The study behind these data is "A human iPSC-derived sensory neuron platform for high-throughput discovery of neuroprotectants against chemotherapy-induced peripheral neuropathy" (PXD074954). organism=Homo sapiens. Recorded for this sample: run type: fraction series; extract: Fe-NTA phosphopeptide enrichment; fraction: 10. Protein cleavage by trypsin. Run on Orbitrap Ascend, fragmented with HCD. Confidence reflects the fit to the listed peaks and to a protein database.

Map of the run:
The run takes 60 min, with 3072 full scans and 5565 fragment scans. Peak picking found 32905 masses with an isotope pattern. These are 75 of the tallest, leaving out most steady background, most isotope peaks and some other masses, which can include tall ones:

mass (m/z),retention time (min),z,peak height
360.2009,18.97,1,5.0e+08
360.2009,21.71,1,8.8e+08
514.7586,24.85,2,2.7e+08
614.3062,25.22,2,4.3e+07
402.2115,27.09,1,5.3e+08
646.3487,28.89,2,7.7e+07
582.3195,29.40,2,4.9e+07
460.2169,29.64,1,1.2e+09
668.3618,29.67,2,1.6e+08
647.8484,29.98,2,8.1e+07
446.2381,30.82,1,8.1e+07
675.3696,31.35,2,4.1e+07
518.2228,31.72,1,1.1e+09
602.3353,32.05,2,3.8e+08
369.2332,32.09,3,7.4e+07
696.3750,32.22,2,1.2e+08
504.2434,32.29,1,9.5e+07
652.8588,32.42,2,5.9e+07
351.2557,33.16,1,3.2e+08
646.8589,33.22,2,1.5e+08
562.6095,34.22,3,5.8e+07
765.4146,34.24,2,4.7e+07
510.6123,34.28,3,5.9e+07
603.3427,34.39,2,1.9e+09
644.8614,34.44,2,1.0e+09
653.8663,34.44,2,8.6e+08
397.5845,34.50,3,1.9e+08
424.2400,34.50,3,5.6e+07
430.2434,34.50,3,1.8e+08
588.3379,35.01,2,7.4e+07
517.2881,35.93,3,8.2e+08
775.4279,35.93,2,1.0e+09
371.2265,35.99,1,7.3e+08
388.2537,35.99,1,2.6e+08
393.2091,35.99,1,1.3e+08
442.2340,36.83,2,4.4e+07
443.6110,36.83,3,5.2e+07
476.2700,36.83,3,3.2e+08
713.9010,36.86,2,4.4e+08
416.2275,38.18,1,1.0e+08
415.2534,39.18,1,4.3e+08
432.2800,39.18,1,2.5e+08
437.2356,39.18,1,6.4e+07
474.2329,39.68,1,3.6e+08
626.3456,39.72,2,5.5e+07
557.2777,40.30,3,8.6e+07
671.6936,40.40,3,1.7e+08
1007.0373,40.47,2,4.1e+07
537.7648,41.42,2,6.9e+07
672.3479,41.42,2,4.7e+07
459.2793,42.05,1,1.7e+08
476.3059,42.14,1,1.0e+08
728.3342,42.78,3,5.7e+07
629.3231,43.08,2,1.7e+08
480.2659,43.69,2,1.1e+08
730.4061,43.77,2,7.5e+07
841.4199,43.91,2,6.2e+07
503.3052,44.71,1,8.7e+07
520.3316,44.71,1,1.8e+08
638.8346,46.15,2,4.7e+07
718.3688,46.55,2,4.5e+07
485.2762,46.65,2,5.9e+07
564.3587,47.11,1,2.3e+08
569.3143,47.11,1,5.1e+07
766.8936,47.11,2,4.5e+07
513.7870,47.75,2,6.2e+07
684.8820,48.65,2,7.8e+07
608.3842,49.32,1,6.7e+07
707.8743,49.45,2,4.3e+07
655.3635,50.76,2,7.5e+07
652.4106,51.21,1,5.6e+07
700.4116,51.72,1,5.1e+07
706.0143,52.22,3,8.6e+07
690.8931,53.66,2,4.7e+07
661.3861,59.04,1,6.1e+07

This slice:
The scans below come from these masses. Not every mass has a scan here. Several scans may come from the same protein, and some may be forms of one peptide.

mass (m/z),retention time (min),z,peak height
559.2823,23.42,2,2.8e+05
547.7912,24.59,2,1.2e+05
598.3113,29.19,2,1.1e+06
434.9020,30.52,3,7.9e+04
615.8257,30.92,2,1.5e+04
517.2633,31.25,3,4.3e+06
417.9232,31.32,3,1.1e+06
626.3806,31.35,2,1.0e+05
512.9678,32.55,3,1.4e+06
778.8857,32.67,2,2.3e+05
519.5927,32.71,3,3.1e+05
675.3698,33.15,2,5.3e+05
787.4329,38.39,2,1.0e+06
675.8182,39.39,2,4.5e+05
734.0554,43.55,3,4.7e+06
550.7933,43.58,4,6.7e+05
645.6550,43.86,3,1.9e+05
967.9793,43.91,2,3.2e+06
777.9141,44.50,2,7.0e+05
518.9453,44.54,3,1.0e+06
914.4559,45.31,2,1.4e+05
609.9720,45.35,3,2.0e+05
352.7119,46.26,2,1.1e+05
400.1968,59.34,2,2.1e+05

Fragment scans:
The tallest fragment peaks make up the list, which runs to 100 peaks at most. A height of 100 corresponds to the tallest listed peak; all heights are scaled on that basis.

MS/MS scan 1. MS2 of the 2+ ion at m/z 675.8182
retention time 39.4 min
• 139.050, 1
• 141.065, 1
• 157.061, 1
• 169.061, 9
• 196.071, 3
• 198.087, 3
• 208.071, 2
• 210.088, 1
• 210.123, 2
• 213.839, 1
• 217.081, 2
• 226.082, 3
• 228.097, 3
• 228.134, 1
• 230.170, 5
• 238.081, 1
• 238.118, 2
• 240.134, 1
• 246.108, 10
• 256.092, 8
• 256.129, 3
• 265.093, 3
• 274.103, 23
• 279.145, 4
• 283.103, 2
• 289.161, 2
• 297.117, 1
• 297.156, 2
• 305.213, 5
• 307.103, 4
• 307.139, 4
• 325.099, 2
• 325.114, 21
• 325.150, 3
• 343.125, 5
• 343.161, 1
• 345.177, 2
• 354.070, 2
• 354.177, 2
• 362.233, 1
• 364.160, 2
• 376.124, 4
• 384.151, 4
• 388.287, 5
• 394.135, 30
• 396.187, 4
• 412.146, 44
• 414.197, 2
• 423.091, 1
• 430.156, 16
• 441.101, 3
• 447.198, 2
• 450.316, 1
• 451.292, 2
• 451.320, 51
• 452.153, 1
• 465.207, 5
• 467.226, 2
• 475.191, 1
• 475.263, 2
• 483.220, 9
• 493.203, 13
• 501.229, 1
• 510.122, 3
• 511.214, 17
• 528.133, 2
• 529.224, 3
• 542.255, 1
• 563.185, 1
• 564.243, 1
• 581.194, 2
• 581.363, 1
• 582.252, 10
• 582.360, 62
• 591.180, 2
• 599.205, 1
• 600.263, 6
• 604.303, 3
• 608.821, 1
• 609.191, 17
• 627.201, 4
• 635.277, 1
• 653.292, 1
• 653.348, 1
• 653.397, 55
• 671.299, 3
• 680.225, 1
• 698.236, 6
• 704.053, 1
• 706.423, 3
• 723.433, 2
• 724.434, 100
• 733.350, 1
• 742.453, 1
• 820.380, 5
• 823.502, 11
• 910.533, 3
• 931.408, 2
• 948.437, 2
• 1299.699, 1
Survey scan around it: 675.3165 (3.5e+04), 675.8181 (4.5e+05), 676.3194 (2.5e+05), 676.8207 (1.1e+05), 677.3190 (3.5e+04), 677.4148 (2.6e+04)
Best candidate: (+42.01)-SGSS(+79.97)SVAAMK(+304.21)
ID confidence: 50%
Other possibilities: (+42.01)-SGS(+79.97)SSVAAMK(+304.21) (prob. 30%); (+42.01)-S(+79.97)GSSSVAAMK(+304.21) (prob. 20%)
Too few site-determining ions to place the modification firmly.
Protein: Guanine nucleotide-binding protein G(I)/G(S)/G(O) subunit gamma-5 (GNG5, P63218)
Peak assignments (best match):
ion	m/z
b2-H2O	169.06
a3	246.11
b3-H2O	256.09
b3	274.10
whole tag	305.21
b4-H3PO4	343.13
b4-H2O	423.09
b5-H3PO4	430.16
b4	441.10
y1	451.32
b5-H2O	510.12
b5	528.13
b6-H3PO4	529.22
y2	582.36
a6	599.21
b7-H3PO4	600.26
b6-H2O	609.19
b6	627.20
y3	653.40
b8-H3PO4	671.30
b7-H2O	680.23
b7	698.24
y4-H2O	706.42
y4	724.43
y5	823.50
y6	910.53

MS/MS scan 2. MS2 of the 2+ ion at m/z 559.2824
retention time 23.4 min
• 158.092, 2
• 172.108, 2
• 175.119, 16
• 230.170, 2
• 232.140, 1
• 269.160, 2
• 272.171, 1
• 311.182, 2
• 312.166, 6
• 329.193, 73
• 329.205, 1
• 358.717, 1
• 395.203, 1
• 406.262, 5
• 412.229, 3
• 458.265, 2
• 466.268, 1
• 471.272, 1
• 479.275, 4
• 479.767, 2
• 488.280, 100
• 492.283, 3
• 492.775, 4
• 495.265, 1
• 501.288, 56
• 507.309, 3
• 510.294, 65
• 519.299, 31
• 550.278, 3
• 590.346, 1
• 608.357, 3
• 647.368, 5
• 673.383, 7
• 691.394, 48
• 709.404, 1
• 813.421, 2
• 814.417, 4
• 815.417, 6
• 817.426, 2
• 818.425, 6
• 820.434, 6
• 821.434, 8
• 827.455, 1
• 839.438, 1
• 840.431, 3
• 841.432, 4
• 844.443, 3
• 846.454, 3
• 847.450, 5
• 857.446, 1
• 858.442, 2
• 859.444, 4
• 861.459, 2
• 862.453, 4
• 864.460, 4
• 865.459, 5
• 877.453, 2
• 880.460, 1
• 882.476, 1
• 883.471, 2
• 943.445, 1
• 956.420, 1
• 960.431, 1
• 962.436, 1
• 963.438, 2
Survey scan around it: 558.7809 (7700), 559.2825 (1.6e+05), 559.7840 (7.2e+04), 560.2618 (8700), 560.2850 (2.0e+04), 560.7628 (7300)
Best candidate: (+304.21)-TTTT(+79.97)PGR
ID confidence: 99%
Protein: High mobility group protein HMG-I/HMG-Y (HMGA1, P17096)
Peak assignments:
ion	m/z
y1-NH3	158.09
y1	175.12
y2	232.14
y3-H2O	311.18
y3-NH3	312.17
y3	329.19
b1	406.26
y4-H3PO4	412.23
b2	507.31
p-H3PO4 2+	510.29
p-H2O 2+	550.28
b3-H2O	590.35
b3	608.36
b4-H3PO4	691.39
b6	943.45

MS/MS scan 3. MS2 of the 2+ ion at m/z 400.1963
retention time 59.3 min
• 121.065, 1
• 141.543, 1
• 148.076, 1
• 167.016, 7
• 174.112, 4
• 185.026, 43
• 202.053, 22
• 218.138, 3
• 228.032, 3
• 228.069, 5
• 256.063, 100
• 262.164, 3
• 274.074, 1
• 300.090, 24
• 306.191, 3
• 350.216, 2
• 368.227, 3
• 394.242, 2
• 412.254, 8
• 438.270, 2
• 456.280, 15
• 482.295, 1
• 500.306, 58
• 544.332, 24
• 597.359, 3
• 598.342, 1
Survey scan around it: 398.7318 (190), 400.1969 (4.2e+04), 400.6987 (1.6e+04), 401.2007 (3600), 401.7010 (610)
Best candidate: no peptide assigned

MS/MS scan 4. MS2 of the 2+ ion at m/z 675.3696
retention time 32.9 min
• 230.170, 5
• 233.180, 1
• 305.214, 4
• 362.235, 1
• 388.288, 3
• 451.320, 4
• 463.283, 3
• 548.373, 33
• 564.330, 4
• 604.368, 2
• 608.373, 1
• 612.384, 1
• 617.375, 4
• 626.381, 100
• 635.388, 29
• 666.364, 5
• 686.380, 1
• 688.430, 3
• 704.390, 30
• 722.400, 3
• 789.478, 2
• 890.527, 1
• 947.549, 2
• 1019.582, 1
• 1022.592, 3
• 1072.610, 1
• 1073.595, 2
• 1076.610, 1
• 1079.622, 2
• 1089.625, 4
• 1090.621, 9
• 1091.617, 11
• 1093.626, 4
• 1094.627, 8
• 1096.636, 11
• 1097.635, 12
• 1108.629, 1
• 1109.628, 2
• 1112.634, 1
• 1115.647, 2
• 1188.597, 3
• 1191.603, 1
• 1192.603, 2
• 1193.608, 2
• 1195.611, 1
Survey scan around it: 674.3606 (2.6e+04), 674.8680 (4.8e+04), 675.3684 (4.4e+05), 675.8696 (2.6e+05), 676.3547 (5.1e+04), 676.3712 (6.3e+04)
Best candidate: (+304.21)-GTTAS(+79.97)PK(+304.21)
ID confidence: 95%
Protein: MAP7 domain-containing protein 1 (MAP7D1, Q3KQU3)
Peak assignments:
ion	m/z
whole tag	305.21
b1	362.24
y1	451.32
b2	463.28
y2	548.37
b3	564.33
p-H3PO4 2+	626.38
p-H2O 2+	666.36
y4-H3PO4	688.43
b5-H3PO4	704.39
y5-H3PO4	789.48
y6-H3PO4	890.53

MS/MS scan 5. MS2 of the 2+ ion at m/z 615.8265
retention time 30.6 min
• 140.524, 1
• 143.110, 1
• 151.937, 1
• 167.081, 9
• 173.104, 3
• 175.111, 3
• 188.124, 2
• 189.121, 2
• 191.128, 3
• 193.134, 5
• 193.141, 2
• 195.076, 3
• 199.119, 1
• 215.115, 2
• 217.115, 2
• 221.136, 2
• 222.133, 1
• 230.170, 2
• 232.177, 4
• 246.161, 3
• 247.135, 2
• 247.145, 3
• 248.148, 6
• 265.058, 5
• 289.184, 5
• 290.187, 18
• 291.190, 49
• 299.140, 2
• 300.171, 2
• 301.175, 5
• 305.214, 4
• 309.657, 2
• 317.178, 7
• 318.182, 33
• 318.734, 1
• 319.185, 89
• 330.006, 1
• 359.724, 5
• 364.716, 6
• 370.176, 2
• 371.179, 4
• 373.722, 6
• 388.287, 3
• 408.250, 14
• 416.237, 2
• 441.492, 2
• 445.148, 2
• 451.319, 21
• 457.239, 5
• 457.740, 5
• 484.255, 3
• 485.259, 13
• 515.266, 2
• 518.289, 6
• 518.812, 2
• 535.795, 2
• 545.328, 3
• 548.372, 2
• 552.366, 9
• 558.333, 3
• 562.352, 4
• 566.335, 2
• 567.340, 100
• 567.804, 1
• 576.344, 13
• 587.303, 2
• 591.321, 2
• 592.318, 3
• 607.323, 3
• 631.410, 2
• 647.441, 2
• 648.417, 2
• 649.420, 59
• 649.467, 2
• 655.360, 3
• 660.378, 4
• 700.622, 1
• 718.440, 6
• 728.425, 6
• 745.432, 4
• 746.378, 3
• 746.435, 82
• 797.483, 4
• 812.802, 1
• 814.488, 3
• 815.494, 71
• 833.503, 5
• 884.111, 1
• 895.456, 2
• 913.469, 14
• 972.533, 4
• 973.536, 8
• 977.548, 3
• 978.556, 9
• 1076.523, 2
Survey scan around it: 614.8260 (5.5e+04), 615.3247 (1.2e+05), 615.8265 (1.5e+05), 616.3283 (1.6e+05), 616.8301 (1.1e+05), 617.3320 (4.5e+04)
Best candidate: not identified

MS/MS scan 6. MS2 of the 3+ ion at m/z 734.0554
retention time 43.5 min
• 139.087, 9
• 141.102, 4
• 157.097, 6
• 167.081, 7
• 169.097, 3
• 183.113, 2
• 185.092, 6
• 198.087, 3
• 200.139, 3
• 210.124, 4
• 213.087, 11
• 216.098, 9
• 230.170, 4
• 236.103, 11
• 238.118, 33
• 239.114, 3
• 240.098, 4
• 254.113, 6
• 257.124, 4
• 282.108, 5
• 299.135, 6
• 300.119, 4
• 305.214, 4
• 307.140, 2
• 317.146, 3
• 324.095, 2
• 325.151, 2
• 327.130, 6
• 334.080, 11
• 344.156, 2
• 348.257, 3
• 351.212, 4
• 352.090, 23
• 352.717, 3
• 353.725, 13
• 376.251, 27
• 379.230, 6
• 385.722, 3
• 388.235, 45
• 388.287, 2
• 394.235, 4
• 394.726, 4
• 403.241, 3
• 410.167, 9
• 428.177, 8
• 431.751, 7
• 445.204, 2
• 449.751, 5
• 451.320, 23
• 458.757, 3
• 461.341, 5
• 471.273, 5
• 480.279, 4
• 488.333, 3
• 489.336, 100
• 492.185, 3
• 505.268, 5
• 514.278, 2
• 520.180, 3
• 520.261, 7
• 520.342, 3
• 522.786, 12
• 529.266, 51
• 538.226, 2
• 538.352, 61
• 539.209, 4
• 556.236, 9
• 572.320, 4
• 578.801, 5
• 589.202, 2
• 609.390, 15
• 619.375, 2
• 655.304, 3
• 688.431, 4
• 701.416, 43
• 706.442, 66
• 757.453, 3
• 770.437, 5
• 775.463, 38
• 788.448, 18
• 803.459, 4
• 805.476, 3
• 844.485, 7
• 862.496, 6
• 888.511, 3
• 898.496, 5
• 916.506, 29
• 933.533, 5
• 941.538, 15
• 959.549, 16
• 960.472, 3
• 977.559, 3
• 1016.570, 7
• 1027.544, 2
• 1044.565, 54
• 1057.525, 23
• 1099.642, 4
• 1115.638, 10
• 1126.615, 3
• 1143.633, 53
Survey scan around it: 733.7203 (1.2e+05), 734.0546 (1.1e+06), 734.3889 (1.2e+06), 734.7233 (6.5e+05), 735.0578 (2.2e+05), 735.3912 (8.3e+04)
Best candidate: (+304.21)-ALPDSQQVPSS(+79.97)PASK(+304.21)
ID confidence: 98%
Protein: Regulator of G-protein signaling 12 (RGS12, O14924)
Peak assignments:
ion	m/z
int. PA-CO	141.10
int. PS-CO	157.10
int. PS-H2O	167.08
int. PA	169.10
int. PS	185.09
int. SQ-H2O	198.09
int. PD	213.09
int. SQ	216.10
int. QQ	257.12
int. PDS-H2O	282.11
int. PDS	300.12
whole tag	305.21
int. PSS(+79.97)-H2O	334.08
int. SQQ	344.16
a1	348.26
int. PSS(+79.97)	352.09
y4 2+	353.73
b1	376.25
y5-H3PO4 2+	388.24
int. PDSQ	428.18
y6-H3PO4 2+	431.75
y1	451.32
a2	461.34
y7-H3PO4 2+	480.28
b2	489.34
int. PSS(+79.97)PA	520.18
y7-H2O 2+	520.26
y2-H2O	520.34
y7 2+	529.27
y2	538.35
int. PDSQQ	556.24
y8 2+	578.80
y3	609.39
int. PDSQQV	655.30
y4-H2O	688.43
b4	701.42
y4	706.44
b5-H2O	770.44
y5-H3PO4	775.46
b5	788.45
y6-H3PO4	862.50
a6	888.51
b6-H2O	898.50
b6	916.51
y7-H3PO4	959.55
y6	960.47
a7	1016.57
b7-NH3	1027.54
b7	1044.57
y7	1057.53
a8	1115.64
b8-NH3	1126.62
b8	1143.63

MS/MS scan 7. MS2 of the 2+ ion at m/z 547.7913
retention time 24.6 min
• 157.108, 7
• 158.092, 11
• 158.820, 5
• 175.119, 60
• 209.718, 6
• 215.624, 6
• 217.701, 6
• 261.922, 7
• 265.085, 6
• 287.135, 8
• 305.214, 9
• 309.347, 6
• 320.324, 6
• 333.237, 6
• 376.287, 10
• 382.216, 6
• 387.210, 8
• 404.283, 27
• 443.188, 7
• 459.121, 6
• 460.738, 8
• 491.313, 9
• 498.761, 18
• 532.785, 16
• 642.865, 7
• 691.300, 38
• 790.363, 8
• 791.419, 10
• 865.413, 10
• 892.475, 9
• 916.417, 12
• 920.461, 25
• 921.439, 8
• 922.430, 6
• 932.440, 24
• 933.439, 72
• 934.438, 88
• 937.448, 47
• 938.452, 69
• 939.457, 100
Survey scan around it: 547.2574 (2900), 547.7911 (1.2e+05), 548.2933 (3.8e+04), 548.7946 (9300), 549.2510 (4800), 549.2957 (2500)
Best candidate: (+304.21)-VSSGS(-18.01)SER
ID confidence: 40%
Other possibilities: (+304.21)-VSSGSS(-18.01)ER (prob. 40%); (+304.21)-VSS(-18.01)GSSER (prob. 10%)
Too few site-determining ions to place the modification firmly.
Protein: Cytokine-like nuclear factor N-PAC (GLYR1, Q49A26)
Peak assignments (best match):
ion	m/z
y1-H2O	157.11
y1-NH3	158.09
y1	175.12
y2-NH3	287.14
whole tag	305.21
a1	376.29
b1	404.28
y4-NH3	443.19
b2	491.31
y7	691.30
b6	791.42
b7	920.46

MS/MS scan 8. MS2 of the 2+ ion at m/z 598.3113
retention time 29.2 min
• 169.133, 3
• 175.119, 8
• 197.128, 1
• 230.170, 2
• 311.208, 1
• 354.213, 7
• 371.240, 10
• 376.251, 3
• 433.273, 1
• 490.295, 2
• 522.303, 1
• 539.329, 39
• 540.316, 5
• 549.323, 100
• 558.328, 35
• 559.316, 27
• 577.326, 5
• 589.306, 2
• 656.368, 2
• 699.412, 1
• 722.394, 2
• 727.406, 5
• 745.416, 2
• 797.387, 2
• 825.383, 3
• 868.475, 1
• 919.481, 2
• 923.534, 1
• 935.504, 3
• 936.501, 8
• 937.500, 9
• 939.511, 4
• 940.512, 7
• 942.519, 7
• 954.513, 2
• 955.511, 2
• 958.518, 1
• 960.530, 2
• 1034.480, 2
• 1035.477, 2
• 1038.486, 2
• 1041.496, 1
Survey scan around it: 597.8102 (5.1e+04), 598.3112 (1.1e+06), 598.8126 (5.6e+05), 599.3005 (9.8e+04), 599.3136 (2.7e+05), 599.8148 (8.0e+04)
Best candidate: (+304.21)-AGGS(+79.97)PAPVR
ID confidence: 99%
Protein: MAP7 domain-containing protein 1 (MAP7D1, Q3KQU3)
Peak assignments:
ion	m/z
int. PV-CO	169.13
y1	175.12
int. PV	197.13
y3-NH3	354.21
y3	371.24
b1	376.25
b2	433.27
b3	490.30
y5-NH3	522.30
y5	539.33
p-H3PO4 2+	549.32
b4-H3PO4	559.32
p-H2O 2+	589.31
b5-H3PO4	656.37
y8-H3PO4	722.39
b6-H3PO4	727.41
a6	797.39
b6	825.38
b8-H3PO4	923.53

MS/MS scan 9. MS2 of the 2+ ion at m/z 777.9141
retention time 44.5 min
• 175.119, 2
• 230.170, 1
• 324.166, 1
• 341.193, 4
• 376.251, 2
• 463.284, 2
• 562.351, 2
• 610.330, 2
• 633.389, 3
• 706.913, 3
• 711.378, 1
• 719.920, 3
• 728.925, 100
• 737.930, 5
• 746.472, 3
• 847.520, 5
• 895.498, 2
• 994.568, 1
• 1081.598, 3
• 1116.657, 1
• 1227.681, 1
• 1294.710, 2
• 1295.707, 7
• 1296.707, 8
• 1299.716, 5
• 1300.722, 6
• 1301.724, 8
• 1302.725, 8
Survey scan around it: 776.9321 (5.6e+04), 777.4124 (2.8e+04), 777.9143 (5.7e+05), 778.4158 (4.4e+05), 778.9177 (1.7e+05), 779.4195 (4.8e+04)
Best candidate: (+304.21)-ASVALTPTAPS(+79.97)R
ID confidence: 98%
Protein: Protein ITPRID2 (ITPRID2, P28290)
Peak assignments:
ion	m/z
y1	175.12
y3-H3PO4	341.19
b1	376.25
b2	463.28
b3	562.35
y6-H3PO4	610.33
b4	633.39
y7-H3PO4	711.38
p-H3PO4 2+	728.93
b5	746.47
b6	847.52
y9-H3PO4	895.50
y10-H3PO4	994.57
y11-H3PO4	1081.60
b9	1116.66

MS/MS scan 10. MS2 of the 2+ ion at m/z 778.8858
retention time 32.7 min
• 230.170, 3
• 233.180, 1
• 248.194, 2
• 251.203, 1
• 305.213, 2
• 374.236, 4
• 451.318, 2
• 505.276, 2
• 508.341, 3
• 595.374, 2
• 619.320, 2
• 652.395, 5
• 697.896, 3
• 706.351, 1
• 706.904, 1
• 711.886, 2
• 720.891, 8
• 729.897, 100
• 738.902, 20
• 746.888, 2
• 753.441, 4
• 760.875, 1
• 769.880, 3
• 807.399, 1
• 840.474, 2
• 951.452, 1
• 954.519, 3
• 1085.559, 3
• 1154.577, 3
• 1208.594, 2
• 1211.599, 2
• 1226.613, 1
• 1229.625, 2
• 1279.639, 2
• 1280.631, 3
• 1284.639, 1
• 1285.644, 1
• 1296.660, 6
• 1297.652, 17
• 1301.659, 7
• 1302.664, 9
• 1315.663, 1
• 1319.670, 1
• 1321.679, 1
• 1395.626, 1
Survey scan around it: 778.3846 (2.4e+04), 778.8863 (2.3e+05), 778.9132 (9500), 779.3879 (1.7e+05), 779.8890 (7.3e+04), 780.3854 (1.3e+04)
Best candidate: (+304.21)-S(+79.97)MNSTGSGK(+304.21)
ID confidence: 99%
Protein: Protein ITPRID2 (ITPRID2, P28290)
Peak assignments:
ion	m/z
whole tag	305.21
y1	451.32
b2-H3PO4	505.28
y2	508.34
y3	595.37
b3-H3PO4	619.32
y4	652.40
b4-H3PO4	706.35
p-H3PO4 2+	729.90
y5	753.44
p-H2O 2+	769.88
b5-H3PO4	807.40
y6	840.47
b7-H3PO4	951.45
y7	954.52
y8	1085.56

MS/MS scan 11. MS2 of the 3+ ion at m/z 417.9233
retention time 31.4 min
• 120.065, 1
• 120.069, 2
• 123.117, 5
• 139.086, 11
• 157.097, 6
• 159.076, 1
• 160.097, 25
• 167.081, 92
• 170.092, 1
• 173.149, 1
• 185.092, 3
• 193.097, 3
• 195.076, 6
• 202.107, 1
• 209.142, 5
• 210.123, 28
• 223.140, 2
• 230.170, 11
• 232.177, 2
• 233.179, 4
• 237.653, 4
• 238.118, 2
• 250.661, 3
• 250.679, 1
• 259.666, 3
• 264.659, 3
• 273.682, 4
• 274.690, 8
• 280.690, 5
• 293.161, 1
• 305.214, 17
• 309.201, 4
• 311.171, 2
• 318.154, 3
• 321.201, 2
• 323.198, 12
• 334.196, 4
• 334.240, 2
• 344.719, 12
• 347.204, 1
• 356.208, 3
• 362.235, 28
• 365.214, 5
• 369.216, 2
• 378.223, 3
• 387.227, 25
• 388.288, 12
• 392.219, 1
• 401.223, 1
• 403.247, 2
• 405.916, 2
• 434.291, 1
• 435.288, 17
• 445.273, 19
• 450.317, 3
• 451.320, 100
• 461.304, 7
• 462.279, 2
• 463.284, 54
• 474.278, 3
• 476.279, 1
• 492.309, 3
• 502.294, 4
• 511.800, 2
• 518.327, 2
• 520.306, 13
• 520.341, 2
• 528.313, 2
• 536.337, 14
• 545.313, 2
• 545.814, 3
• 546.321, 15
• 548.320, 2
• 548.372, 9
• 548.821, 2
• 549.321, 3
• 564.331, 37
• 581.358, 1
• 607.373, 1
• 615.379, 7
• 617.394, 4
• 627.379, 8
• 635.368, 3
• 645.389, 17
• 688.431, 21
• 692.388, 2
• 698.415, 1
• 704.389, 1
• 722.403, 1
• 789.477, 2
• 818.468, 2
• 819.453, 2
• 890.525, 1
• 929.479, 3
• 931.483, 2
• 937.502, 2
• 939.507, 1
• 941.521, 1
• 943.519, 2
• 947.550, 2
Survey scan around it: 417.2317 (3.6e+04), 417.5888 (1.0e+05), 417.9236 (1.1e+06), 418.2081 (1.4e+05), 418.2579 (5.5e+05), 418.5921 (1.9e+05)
Compared with scan 4, this peptide measures about 97.98 Da lighter. Shared peaks include scan 4's b1, b2, b3, y1 and y2.
Best candidate: (+304.21)-GTTAS(-18.01)PK(+304.21)
ID confidence: 90%
Protein: MAP7 domain-containing protein 1 (MAP7D1, Q3KQU3)
Peak assignments:
ion	m/z
int. S(-18.01)P-CO	139.09
int. S(-18.01)P	167.08
int. AS(-18.01)P	238.12
y2 2+	274.69
whole tag	305.21
y3 2+	309.20
a1	334.24
y4 2+	344.72
b1	362.24
y1-NH3	434.29
a2	435.29
b2-H2O	445.27
y1	451.32
b2	463.28
a3	536.34
b3-H2O	546.32
y2	548.37
b3	564.33
a4	607.37
y3	617.39
b4	635.37
y4	688.43
b5	704.39
y5	789.48
y6	890.53

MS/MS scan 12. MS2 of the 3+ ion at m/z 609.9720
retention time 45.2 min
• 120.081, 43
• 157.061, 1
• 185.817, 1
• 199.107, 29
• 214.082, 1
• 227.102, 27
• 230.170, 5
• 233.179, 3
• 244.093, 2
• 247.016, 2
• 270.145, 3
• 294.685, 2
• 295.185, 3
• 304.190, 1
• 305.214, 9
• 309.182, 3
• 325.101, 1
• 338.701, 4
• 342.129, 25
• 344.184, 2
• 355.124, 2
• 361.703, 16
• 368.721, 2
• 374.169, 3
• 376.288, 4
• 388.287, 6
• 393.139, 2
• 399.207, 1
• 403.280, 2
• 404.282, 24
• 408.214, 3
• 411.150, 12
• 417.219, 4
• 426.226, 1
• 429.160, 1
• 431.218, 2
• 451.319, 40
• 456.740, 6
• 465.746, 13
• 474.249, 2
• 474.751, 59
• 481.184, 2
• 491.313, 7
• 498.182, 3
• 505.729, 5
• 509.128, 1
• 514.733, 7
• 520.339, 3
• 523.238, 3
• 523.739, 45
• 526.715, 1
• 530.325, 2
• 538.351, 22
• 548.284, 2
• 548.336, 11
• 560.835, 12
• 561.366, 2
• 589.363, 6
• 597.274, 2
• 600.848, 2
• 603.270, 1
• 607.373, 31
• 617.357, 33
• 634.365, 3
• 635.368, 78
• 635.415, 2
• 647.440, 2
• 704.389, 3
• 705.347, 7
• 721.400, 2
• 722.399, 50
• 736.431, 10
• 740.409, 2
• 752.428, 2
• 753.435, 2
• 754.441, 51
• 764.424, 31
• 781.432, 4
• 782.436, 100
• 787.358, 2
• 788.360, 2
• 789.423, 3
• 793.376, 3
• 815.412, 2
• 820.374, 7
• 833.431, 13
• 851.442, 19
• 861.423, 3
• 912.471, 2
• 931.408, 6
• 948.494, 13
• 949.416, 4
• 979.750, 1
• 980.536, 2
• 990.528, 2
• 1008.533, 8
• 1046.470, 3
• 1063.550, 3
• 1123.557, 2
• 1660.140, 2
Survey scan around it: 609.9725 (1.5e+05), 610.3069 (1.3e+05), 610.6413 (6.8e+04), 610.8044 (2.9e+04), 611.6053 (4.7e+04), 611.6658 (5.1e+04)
Best candidate: (+304.21)-VSGSFPEDS(+79.97)SK(+304.21)
ID confidence: 98%
Protein: Syntaxin-7 (STX7, O15400)
Peak assignments:
ion	m/z
F immonium	120.08
int. PE-CO	199.11
int. PE	227.10
y3-H3PO4 2+	304.19
whole tag	305.21
int. PED	342.13
y4-H3PO4 2+	361.70
int. FPE	374.17
a1	376.29
b1	404.28
y5-H3PO4 2+	426.23
y1	451.32
y6-H3PO4 2+	474.75
b2	491.31
int. PEDS(+79.97)	509.13
y6-H2O 2+	514.73
a3	520.34
y6 2+	523.74
b3-H2O	530.33
y2	538.35
y7-H3PO4 2+	548.28
b3	548.34
y7 2+	597.27
y3-H3PO4	607.37
b4-H2O	617.36
b4	635.37
y3	705.35
y4-H3PO4	722.40
a5	754.44
b5-H2O	764.42
b5	782.44
y4	820.37
y5-H3PO4	851.44
y5-H2O	931.41
y6-H3PO4	948.49
y5	949.42
a7	980.54
b7-H2O	990.53
b7	1008.53
y6	1046.47
b8	1123.56

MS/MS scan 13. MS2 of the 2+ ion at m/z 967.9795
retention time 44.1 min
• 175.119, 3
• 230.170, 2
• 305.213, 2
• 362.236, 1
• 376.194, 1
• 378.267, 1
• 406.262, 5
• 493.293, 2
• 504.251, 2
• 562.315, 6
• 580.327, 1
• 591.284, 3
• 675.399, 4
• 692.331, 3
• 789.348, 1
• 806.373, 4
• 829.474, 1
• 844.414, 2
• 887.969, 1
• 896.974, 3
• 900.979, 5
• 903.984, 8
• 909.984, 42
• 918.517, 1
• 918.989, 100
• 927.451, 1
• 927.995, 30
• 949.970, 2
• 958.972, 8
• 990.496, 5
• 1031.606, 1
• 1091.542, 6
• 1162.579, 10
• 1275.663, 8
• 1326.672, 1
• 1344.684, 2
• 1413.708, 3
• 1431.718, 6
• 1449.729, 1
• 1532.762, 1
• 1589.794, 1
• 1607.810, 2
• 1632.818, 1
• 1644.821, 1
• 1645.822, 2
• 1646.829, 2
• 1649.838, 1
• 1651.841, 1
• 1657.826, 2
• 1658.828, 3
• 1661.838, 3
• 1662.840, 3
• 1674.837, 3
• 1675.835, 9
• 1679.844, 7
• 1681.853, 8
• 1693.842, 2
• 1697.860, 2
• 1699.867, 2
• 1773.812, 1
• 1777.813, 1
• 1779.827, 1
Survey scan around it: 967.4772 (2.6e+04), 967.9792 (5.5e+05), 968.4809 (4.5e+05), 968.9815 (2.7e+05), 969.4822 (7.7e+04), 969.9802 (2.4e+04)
Best candidate: (+304.21)-TSS(+79.97)IATALNTSGAGGSR
ID confidence: 98%
Protein: Misshapen-like kinase 1 (MINK1, Q8N4C8)
Peak assignments:
ion	m/z
y1	175.12
whole tag	305.21
y4	376.19
a1	378.27
b1	406.26
b2	493.29
y6	504.25
b3-H3PO4	562.32
y7	591.28
b4-H3PO4	675.40
y8	692.33
y9-NH3	789.35
y9	806.37
b5	844.41
b7-H3PO4	918.52
p-H3PO4 2+	918.99
b6-H2O	927.45
p-H2O 2+	958.97
y11	990.50
b8-H3PO4	1031.61
y12	1091.54
y13	1162.58
y14	1275.66
b10-H2O	1326.67

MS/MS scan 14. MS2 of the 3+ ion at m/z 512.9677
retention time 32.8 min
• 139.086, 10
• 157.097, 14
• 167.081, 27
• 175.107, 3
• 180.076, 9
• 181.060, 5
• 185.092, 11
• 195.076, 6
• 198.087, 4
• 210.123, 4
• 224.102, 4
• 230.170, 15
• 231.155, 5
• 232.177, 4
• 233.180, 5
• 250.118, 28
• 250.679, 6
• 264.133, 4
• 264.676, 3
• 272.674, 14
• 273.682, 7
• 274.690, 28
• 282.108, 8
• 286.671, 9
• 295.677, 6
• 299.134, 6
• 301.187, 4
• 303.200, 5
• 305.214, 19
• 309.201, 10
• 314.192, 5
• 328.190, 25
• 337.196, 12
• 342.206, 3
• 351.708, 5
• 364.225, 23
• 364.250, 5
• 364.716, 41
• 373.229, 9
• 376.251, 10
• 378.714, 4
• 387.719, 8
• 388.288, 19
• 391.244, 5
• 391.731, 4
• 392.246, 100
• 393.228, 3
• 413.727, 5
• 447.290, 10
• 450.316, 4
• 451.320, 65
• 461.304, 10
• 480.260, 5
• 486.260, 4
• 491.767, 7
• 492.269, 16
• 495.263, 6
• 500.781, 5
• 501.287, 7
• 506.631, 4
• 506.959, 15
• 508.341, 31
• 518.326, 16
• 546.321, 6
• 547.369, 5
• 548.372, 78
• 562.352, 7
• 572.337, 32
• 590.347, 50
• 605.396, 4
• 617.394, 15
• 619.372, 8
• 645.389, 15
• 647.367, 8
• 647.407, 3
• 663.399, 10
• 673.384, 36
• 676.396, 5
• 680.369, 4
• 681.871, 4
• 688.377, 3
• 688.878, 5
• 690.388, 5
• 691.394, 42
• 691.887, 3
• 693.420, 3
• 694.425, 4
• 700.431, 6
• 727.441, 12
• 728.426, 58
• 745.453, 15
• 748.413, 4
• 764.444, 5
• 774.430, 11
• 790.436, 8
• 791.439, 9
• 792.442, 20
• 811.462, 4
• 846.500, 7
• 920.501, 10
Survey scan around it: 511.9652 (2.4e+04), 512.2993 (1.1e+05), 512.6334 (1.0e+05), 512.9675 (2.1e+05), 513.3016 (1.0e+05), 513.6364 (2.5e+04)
Best candidate: (+304.21)-SPTTTQS(-18.01)PK(+304.21)
ID confidence: 90%
Protein: E3 ubiquitin-protein ligase TRIP12 (TRIP12, Q14669)
Peak assignments:
ion	m/z
int. S(-18.01)P-CO	139.09
int. S(-18.01)P	167.08
int. QS(-18.01)-H2O	180.08
int. QS(-18.01)	198.09
y2 2+	274.69
int. TQS(-18.01)	299.13
whole tag	305.21
y3 2+	309.20
y4-H2O 2+	364.23
a1	364.25
y4-NH3 2+	364.72
y4 2+	373.23
b1	392.25
y1	451.32
a2	461.30
p-H2O 3+	506.96
y2	548.37
a3	562.35
b3-H2O	572.34
b3	590.35
y3	617.39
a4	663.40
b4-H2O	673.38
b4	691.39
y4-H2O	727.44
y4-NH3	728.43
y4	745.45
a5	764.44
b5-H2O	774.43
b5	792.44
y5	846.50
b6	920.50

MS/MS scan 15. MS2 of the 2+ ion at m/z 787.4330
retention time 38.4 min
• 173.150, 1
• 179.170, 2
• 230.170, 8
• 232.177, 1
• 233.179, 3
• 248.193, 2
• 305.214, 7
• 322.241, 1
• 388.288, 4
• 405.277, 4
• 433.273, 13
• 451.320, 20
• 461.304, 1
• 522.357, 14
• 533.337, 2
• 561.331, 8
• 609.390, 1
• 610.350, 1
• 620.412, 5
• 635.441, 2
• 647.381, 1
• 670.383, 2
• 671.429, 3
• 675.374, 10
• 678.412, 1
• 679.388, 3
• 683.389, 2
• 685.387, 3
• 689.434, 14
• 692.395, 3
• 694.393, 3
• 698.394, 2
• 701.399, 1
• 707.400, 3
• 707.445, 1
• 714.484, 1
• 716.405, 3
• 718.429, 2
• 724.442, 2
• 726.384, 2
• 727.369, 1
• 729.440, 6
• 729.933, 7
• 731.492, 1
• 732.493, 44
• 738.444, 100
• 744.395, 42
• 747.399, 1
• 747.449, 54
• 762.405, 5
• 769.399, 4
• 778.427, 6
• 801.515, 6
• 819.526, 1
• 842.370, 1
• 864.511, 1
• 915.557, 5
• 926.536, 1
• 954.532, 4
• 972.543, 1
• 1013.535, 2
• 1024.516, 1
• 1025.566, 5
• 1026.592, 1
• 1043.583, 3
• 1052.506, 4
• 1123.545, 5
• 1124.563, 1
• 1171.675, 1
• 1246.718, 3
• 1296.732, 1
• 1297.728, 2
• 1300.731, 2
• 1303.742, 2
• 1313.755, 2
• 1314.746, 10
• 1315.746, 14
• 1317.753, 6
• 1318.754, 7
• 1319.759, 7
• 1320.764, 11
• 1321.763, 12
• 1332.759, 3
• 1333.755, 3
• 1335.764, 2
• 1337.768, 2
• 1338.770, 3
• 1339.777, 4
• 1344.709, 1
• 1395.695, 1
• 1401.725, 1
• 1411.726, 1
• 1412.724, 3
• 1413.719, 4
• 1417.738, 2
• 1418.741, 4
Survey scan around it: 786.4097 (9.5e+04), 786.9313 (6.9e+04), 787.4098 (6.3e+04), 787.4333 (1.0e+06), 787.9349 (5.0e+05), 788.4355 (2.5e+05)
Best candidate: (+304.21)-QQNS(+79.97)PLAK(+304.21)
ID confidence: 99%
Protein: Misshapen-like kinase 1 (MINK1, Q8N4C8)
Peak assignments:
ion	m/z
whole tag	305.21
a1	405.28
b1	433.27
y1	451.32
y2	522.36
a2	533.34
b2	561.33
y3	635.44
a3	647.38
b3	675.37
y4-H2O	714.48
y4	732.49
p-H3PO4 2+	738.44
b4-H3PO4	744.40
p-H2O 2+	778.43
y5-H3PO4	801.52
b4	842.37
y6-H3PO4	915.56
b6-H3PO4	954.53
y6	1013.54
a6	1024.52
b7-H3PO4	1025.57
b6	1052.51
b7	1123.55
y7-NH3	1124.56

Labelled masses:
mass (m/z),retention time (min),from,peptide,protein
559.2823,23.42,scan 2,(+304.21)-TTTT(+79.97)PGR,HMGA1
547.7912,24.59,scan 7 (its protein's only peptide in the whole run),(+304.21)-VSSGS(-18.01)SER (site uncertain),GLYR1 (rests on one peptide)
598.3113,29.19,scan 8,(+304.21)-AGGS(+79.97)PAPVR,MAP7D1
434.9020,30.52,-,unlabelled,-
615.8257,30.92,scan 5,unlabelled,-
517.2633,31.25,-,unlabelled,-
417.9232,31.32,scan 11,(+304.21)-GTTAS(-18.01)PK(+304.21),MAP7D1
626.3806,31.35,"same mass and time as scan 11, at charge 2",(+304.21)-GTTAS(-18.01)PK(+304.21),MAP7D1
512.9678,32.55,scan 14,(+304.21)-SPTTTQS(-18.01)PK(+304.21),TRIP12
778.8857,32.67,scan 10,(+304.21)-S(+79.97)MNSTGSGK(+304.21),ITPRID2
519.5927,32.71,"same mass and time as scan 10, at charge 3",(+304.21)-S(+79.97)MNSTGSGK(+304.21),ITPRID2
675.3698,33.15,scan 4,(+304.21)-GTTAS(+79.97)PK(+304.21),MAP7D1
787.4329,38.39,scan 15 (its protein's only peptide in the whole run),(+304.21)-QQNS(+79.97)PLAK(+304.21),MINK1 (rests on one peptide)
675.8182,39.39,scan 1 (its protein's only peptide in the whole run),(+42.01)-SGSS(+79.97)SVAAMK(+304.21) (site uncertain),GNG5 (rests on one peptide)
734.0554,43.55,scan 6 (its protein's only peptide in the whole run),(+304.21)-ALPDSQQVPSS(+79.97)PASK(+304.21),RGS12 (rests on one peptide)
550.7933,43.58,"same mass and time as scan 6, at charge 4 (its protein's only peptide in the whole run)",(+304.21)-ALPDSQQVPSS(+79.97)PASK(+304.21),RGS12 (rests on one peptide)
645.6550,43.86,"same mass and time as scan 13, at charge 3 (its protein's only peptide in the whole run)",(+304.21)-TSS(+79.97)IATALNTSGAGGSR,MINK1 (rests on one peptide)
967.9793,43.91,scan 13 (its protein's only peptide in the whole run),(+304.21)-TSS(+79.97)IATALNTSGAGGSR,MINK1 (rests on one peptide)
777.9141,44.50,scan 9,(+304.21)-ASVALTPTAPS(+79.97)R,ITPRID2
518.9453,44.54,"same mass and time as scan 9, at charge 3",(+304.21)-ASVALTPTAPS(+79.97)R,ITPRID2
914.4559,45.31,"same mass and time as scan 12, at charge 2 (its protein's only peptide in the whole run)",(+304.21)-VSGSFPEDS(+79.97)SK(+304.21),STX7 (rests on one peptide)
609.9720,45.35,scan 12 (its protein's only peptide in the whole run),(+304.21)-VSGSFPEDS(+79.97)SK(+304.21),STX7 (rests on one peptide)
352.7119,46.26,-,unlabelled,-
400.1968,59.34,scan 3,unlabelled,-

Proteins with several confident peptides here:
- Scans 4, 8 and 11: 2 peptides of MAP7 domain-containing protein 1 (MAP7D1, Q3KQU3). These scans cover residues 396-404 and 499-505 of its 841 residues.
- Scans 9 and 10: 2 peptides of Protein ITPRID2 (ITPRID2, P28290). These scans cover residues 153-161 and 1151-1162 of its 1259 residues.
- Scans 13 and 15: 2 peptides of Misshapen-like kinase 1 (MINK1, Q8N4C8). These scans cover residues 532-539 and 672-688 of its 1332 residues.